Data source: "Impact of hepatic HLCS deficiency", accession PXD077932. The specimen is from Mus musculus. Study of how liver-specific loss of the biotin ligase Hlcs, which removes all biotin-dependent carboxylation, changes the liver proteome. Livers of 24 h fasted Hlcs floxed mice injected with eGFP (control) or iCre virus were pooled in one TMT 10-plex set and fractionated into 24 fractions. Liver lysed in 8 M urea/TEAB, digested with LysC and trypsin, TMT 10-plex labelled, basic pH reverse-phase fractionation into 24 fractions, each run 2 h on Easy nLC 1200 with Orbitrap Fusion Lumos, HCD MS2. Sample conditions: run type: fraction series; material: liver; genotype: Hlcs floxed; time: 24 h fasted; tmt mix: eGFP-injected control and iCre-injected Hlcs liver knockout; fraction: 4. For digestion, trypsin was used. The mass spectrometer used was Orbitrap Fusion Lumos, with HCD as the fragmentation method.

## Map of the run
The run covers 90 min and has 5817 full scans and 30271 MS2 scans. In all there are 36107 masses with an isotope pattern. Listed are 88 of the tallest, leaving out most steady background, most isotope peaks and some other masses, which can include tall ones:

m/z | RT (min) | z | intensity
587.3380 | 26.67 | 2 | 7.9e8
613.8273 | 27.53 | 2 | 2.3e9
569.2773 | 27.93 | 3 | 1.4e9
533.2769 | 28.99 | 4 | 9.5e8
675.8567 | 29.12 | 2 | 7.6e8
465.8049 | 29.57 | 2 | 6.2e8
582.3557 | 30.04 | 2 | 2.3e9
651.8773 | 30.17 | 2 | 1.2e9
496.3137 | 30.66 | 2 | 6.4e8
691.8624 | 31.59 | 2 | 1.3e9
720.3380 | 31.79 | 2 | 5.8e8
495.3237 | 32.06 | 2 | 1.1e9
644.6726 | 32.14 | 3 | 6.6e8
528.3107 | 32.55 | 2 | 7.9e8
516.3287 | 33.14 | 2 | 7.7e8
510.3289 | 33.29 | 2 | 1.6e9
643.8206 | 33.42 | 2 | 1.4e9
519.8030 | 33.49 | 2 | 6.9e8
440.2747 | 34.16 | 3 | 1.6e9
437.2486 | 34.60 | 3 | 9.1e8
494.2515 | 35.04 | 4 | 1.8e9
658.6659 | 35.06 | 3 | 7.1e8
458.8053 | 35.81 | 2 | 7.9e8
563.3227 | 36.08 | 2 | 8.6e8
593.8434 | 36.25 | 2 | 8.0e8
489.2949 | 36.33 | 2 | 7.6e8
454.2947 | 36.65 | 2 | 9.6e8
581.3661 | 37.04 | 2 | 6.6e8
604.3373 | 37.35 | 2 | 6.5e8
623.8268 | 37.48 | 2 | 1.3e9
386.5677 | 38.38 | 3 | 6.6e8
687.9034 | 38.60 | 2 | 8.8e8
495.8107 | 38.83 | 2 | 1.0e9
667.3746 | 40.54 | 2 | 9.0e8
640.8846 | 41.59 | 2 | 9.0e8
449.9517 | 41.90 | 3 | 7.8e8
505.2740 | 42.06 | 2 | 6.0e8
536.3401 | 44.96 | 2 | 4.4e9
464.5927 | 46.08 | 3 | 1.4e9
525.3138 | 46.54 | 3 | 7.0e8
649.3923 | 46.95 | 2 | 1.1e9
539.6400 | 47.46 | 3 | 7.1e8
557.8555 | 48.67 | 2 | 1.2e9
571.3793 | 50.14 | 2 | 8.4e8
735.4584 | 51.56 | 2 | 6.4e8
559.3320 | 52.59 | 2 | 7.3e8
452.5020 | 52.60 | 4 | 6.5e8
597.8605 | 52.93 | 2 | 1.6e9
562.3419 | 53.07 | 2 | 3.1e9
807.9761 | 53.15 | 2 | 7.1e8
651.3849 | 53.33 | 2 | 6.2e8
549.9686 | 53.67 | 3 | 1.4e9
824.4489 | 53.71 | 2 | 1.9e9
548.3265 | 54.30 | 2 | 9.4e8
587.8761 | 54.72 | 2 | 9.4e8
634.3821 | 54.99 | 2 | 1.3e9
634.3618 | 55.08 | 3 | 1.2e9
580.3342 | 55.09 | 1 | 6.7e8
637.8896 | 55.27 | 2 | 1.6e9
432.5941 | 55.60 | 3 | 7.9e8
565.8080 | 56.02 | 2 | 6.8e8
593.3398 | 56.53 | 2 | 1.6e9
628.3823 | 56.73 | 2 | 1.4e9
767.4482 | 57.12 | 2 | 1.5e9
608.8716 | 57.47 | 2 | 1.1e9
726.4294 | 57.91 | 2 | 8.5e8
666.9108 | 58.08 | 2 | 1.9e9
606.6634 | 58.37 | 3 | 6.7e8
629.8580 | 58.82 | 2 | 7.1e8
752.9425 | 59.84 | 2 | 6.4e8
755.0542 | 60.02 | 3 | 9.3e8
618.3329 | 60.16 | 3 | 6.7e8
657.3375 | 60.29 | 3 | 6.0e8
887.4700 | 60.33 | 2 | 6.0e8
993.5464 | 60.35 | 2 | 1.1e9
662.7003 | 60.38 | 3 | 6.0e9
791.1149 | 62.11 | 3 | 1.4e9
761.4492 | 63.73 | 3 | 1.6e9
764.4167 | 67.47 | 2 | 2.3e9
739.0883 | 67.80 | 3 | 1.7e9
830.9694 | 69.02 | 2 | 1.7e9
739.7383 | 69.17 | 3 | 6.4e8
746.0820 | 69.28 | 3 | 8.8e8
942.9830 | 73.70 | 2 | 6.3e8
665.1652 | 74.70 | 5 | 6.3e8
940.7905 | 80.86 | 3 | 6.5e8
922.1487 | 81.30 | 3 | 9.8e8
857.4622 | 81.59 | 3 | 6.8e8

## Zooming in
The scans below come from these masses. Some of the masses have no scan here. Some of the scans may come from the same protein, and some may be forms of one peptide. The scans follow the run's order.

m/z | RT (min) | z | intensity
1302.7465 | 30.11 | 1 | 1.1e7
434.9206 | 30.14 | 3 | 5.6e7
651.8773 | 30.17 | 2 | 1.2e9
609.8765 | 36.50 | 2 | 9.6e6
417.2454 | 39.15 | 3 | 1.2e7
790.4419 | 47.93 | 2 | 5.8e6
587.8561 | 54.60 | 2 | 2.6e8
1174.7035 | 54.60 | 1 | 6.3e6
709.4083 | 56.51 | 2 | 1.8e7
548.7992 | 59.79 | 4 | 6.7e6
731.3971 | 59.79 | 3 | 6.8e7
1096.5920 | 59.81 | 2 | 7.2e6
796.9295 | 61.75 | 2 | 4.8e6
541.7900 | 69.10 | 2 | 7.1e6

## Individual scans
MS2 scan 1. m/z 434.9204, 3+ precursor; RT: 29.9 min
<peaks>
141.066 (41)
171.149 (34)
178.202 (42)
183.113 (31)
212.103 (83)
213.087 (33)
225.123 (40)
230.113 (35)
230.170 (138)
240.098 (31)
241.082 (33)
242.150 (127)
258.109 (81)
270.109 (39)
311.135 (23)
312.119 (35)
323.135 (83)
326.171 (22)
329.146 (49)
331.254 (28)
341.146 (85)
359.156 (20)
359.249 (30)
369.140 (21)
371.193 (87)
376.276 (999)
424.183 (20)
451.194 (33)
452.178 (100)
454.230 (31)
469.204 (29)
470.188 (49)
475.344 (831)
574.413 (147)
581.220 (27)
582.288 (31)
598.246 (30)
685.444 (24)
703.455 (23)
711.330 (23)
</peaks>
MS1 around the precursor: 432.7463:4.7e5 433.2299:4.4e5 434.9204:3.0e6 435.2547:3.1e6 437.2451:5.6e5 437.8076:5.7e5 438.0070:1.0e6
Proposed peptide: IQEAGTEVVK[+229.1629], probability 99%
Annotation:
int. AGT-H2O 212.103
b2-NH3 225.123
int. AGT 230.113
tag ion 230.170
int. QE-H2O 240.098
b2 242.150
int. QE 258.109
int. QEA-H2O 311.135
int. QEA 329.146
int. EAGT 359.156
y1-NH3 359.249
b3 371.193
y1 376.276
y2 475.344
y3 574.413
b6-H2O 582.288
y4-H2O 685.444
y4 703.455
b7-H2O 711.330

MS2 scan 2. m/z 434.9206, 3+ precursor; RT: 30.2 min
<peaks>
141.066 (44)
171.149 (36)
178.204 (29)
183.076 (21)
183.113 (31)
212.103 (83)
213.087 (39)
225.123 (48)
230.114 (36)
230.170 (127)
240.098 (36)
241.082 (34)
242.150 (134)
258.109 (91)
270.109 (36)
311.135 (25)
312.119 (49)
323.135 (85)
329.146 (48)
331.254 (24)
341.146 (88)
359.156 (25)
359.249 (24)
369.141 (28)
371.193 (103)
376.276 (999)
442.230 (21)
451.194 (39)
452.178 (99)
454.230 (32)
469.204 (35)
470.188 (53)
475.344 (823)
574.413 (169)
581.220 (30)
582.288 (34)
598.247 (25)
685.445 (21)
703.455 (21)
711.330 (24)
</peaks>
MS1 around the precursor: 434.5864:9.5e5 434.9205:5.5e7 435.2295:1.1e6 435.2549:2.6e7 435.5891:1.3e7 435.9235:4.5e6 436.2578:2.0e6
The same precursor as scan 1 and at about the same time. Recurring here: that scan's b2, b3, y1, y2, y3 and y4.
Proposed peptide: IQEAGTEVVK[+229.1629], probability 99%
Annotation:
int. AGT-H2O 212.103
b2-NH3 225.123
int. AGT 230.114
tag ion 230.170
int. QE-H2O 240.098
b2 242.150
int. QE 258.109
int. QEA-H2O 311.135
int. QEA 329.146
int. EAGT 359.156
y1-NH3 359.249
b3 371.193
y1 376.276
b4 442.230
y2 475.344
y3 574.413
b6-H2O 582.288
y4-H2O 685.445
y4 703.455
b7-H2O 711.330

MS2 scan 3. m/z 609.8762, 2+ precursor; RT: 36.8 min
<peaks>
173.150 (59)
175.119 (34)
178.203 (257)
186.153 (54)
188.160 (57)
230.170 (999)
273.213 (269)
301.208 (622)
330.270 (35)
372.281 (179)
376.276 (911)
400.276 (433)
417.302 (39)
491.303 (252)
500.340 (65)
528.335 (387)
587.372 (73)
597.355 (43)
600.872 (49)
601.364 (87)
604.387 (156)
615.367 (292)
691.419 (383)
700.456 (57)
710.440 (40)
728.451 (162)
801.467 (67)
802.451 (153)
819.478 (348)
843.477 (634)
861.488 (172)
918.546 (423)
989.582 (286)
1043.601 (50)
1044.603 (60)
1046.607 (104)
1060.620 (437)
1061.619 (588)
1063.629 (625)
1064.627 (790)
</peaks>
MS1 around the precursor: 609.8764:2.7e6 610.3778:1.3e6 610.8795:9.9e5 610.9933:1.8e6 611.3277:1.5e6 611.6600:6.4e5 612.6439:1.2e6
Proposed peptide: [+229.1629]-AVQSLDK[+229.1629], probability 99%
Annotation:
tag ion 230.170
a1 273.213
b1 301.208
a2 372.281
y1 376.276
b2 400.276
y2 491.303
a3 500.340
b3 528.335
a4 587.372
b4-H2O 597.355
prec-H2O^2+ 600.872
prec-NH3^2+ 601.364
y3 604.387
b4 615.367
y4 691.419
a5 700.456
b5-H2O 710.440
b5 728.451
y5-H2O 801.467
y5-NH3 802.451
y5 819.478
b6 843.477
y6 918.546

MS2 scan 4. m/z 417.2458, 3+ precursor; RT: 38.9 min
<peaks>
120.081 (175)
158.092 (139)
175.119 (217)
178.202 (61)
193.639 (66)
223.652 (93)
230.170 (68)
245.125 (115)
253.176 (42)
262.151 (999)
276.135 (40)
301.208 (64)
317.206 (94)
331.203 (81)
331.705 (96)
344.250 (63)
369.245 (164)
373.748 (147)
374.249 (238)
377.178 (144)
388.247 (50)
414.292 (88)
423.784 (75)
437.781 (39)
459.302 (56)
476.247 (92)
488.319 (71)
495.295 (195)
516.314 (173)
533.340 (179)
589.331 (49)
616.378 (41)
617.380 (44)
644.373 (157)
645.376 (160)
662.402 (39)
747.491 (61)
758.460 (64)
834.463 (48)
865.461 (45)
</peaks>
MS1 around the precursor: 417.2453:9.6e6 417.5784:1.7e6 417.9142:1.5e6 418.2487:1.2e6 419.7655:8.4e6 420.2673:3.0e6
Proposed peptide: [+229.1629]-RFQLVDSR, probability 99%
Annotation:
Imm-F 120.081
y1-NH3 158.092
y1 175.119
b1^2+ 193.639
tag ion 230.170
y2-NH3 245.125
y2 262.151
int. FQ 276.135
b3^2+ 331.203
y3 377.178
y4 476.247
b2-NH3 516.314
b2 533.340
y5 589.331
b3-NH3 644.373

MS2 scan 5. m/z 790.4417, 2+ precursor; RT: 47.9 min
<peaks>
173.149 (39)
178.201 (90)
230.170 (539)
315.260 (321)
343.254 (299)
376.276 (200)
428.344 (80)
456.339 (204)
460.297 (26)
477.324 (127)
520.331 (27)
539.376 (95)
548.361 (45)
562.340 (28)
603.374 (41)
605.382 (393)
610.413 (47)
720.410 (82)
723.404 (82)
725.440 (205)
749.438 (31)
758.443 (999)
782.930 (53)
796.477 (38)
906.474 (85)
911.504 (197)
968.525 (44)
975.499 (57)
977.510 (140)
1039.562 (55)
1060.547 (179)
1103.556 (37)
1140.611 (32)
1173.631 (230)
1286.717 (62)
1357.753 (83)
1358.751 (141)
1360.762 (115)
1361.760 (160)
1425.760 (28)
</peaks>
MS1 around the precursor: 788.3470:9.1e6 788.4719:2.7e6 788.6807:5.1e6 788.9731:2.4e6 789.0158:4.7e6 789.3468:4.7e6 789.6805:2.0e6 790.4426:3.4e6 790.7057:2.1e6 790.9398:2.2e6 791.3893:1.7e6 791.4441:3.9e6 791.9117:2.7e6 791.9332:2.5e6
Proposed peptide: [+229.1629]-ILM[+15.9949]ADADGATK[+229.1629], probability 99%
Annotation:
tag ion 230.170
a1 315.260
b1 343.254
y1 376.276
a2 428.344
b2 456.339
y2-NH3 460.297
y2 477.324
b3-CH4SO 539.376
y3 548.361
b3 603.374
y4 605.382
b4-CH4SO 610.413
y5 720.410
b5-CH4SO 725.440
prec-CH4SO^2+ 758.443
b6-CH4SO 796.477
y7 906.474
b7-CH4SO 911.504
b8-CH4SO 968.525
b7 975.499
y8 977.510
b9-CH4SO 1039.562
y9-CH4SO 1060.547
b9 1103.556
b10-CH4SO 1140.611
y10-CH4SO 1173.631

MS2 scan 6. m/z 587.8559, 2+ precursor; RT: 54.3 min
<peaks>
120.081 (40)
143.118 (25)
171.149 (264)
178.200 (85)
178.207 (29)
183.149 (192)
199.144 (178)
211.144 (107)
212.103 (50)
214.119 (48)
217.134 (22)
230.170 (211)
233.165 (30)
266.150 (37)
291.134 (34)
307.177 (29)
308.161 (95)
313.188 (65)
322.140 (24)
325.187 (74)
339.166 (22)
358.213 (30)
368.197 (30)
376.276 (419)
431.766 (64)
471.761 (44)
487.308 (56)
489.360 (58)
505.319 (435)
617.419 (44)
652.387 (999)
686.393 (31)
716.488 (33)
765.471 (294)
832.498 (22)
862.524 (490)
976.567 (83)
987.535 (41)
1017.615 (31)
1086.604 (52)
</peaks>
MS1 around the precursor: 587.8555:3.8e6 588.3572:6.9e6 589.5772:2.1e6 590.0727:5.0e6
Proposed peptide: VVNPLFEK[+229.1629], probability 99%
Annotation:
Imm-F 120.081
a2 171.149
int. PL-CO 183.149
b2 199.144
int. PL 211.144
int. NP 212.103
int. VN 214.119
tag ion 230.170
b3 313.188
int. NPL 325.187
int. PLF 358.213
y1 376.276
y5^2+ 431.766
y2-H2O 487.308
y2 505.319
y3 652.387
y4 765.471
y5 862.524
y6 976.567

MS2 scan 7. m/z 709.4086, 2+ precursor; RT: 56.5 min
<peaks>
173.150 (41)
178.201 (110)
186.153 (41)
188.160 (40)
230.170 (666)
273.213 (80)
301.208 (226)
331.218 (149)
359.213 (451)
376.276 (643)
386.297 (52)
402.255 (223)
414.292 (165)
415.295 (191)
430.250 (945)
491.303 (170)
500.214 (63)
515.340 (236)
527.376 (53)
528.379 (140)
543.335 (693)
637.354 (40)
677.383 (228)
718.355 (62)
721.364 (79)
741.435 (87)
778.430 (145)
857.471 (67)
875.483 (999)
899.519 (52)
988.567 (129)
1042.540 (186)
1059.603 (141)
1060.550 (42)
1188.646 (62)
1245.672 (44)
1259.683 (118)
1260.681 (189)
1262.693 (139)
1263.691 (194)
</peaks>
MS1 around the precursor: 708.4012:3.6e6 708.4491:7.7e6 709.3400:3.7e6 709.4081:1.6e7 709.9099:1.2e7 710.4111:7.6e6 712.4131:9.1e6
Proposed peptide: [+229.1629]-EALPTWDK[+229.1629], probability 99%
Annotation:
tag ion 230.170
a1 331.218
b1 359.213
y1 376.276
a2 402.255
b2 430.250
y2 491.303
int. PTWD 500.214
a3 515.340
b3 543.335
y3 677.383
b5 741.435
y4 778.430
y5-H2O 857.471
y5 875.483
y6 988.567
b7 1042.540
y7 1059.603

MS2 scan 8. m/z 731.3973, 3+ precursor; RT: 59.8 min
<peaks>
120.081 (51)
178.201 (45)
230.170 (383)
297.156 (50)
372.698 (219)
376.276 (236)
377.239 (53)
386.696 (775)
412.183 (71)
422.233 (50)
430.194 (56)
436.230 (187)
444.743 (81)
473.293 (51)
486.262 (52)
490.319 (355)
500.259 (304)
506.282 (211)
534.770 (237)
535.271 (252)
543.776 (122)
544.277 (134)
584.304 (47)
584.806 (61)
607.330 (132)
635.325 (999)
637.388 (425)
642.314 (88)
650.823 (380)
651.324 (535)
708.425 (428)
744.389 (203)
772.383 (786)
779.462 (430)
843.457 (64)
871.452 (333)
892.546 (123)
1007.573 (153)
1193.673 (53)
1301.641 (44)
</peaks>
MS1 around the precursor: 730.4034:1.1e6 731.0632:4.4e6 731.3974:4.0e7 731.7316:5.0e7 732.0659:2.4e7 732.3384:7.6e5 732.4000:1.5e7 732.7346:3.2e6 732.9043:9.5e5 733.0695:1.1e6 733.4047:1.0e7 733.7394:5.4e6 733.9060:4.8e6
Proposed peptide: [+229.1629]-FEEHVQSVDIAAFNK[+229.1629], probability 99%
Annotation:
Imm-F 120.081
tag ion 230.170
y1 376.276
b1 377.239
b4^2+ 386.696
int. QSVD 430.194
b5^2+ 436.230
y2-NH3 473.293
y2 490.319
b6^2+ 500.259
b2 506.282
b7-H2O^2+ 534.770
b7-H2O^2+ 13C 535.271
b7^2+ 543.776
b7^2+ 13C 544.277
b8-H2O^2+ 584.304
b8-H2O^2+ 13C 584.806
a3 607.330
b3 635.325
y3 637.388
b9-NH3^2+ 642.314
b9^2+ 650.823
b9^2+ 13C 651.324
y4 708.425
a4 744.389
b4 772.383
y5 779.462
a5 843.457
b5 871.452
y6 892.546
y7 1007.573
y9 1193.673

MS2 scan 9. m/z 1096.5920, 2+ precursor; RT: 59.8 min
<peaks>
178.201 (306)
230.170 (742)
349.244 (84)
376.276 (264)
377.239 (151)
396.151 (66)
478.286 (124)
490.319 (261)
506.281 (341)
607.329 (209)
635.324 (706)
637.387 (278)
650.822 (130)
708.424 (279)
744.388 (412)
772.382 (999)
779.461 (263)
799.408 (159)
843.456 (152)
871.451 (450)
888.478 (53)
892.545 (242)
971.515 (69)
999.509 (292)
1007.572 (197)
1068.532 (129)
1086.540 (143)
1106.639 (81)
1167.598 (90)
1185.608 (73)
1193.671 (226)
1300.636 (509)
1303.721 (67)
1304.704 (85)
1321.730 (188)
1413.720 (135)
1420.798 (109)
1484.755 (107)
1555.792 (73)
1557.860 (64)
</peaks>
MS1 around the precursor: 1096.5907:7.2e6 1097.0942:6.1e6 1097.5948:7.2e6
The same neutral mass as scan 8, in a different charge state and at about the same time. Recurring here: that scan's y1, y2, y3, y4, y5, y6, y7 and y9.
Proposed peptide: [+229.1629]-FEEHVQSVDIAAFNK[+229.1629], probability 99%
Annotation:
tag ion 230.170
a1 349.244
y1 376.276
b1 377.239
int. EEH 396.151
a2 478.286
y2 490.319
b2 506.281
a3 607.329
b3 635.324
y3 637.387
b9^2+ 650.822
y4 708.424
a4 744.388
b4 772.382
y5 779.461
a5 843.456
b5 871.451
y6 892.545
a6 971.515
b6 999.509
y7 1007.572
b7-H2O 1068.532
b7 1086.540
y8 1106.639
b8-H2O 1167.598
b8 1185.608
y9 1193.671
b9 1300.636
y10-H2O 1303.721
y10-NH3 1304.704
y10 1321.730
b10 1413.720
y11 1420.798
b11 1484.755
b12 1555.792
y12 1557.860

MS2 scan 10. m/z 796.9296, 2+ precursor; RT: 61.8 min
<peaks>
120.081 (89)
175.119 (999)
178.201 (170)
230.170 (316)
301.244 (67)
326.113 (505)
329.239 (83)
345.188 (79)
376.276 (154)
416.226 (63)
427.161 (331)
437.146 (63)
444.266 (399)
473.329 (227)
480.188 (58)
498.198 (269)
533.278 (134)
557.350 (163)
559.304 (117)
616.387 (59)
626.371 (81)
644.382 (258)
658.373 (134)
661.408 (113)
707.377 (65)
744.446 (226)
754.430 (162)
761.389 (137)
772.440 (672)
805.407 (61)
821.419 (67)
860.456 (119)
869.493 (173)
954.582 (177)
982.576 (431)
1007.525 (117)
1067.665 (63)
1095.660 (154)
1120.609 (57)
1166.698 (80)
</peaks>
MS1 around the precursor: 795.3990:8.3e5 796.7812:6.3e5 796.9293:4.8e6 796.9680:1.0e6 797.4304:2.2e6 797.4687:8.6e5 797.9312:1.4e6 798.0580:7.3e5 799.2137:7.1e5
Proposed peptide: [+229.1629]-VDLSQPLIATC[+47.9847]R, probability 90%
Annotation:
y1 175.119
tag ion 230.170
a1 301.244
y2 326.113
b1 329.239
y3 427.161
b2 444.266
y4-H2O 480.188
y4 498.198
b3 557.350
a4 616.387
b4-H2O 626.371
b4 644.382
a5 744.446
b5-H2O 754.430
b5 772.440
y7 821.419
b6 869.493
a7 954.582
b7 982.576
a8 1067.665
b8 1095.660
b9 1166.698

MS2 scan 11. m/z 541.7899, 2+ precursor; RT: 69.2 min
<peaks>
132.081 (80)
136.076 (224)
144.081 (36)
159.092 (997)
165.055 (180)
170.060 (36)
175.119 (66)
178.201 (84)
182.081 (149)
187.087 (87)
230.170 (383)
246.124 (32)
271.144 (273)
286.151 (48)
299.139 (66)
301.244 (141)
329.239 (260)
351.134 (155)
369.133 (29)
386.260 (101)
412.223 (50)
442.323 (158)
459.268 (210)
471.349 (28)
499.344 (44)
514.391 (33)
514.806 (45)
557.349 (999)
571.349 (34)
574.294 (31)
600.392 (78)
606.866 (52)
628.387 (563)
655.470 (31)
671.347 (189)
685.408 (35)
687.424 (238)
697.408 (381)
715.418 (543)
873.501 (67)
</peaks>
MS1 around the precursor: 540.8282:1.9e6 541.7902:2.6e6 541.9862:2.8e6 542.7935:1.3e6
Proposed peptide: [+229.1629]-VLDASWY, probability 99%
Annotation:
Imm-Y 136.076
Imm-W 159.092
y1 182.081
tag ion 230.170
a1 301.244
b1 329.239
b2 442.323
b3 557.349
a4 600.392
b4 628.387
a5 687.424
b5-H2O 697.408
b5 715.418

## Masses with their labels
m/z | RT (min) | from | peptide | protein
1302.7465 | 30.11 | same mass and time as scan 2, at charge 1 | IQEAGTEVVK[+229.1629] | Mdh2
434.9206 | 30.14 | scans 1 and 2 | IQEAGTEVVK[+229.1629] | Mdh2
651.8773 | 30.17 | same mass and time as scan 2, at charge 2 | IQEAGTEVVK[+229.1629] | Mdh2
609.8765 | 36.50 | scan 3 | [+229.1629]-AVQSLDK[+229.1629] | Arpc5
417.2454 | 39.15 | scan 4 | [+229.1629]-RFQLVDSR | Tst
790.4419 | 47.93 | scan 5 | [+229.1629]-ILM[+15.9949]ADADGATK[+229.1629] | Alg5
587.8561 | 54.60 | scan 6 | VVNPLFEK[+229.1629] | Rpl7a
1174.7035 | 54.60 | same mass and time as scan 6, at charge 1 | VVNPLFEK[+229.1629] | Rpl7a
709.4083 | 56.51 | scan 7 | [+229.1629]-EALPTWDK[+229.1629] | Cops4
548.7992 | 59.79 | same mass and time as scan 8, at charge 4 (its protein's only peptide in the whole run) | [+229.1629]-FEEHVQSVDIAAFNK[+229.1629] | a variant or close relative of Eef1d (rests on one peptide)
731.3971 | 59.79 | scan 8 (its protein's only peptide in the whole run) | [+229.1629]-FEEHVQSVDIAAFNK[+229.1629] | a variant or close relative of Eef1d (rests on one peptide)
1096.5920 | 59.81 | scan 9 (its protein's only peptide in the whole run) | [+229.1629]-FEEHVQSVDIAAFNK[+229.1629] | a variant or close relative of Eef1d (rests on one peptide)
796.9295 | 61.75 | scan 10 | [+229.1629]-VDLSQPLIATC[+47.9847]R | Tst
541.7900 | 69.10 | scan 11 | [+229.1629]-VLDASWY | Tst

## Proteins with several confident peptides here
- Scans 4, 10 and 11: 3 peptides of Thiosulfate sulfurtransferase (Tst, P52196). These scans cover residues 31-37, 176-183 and 238-249 of its 297 residues.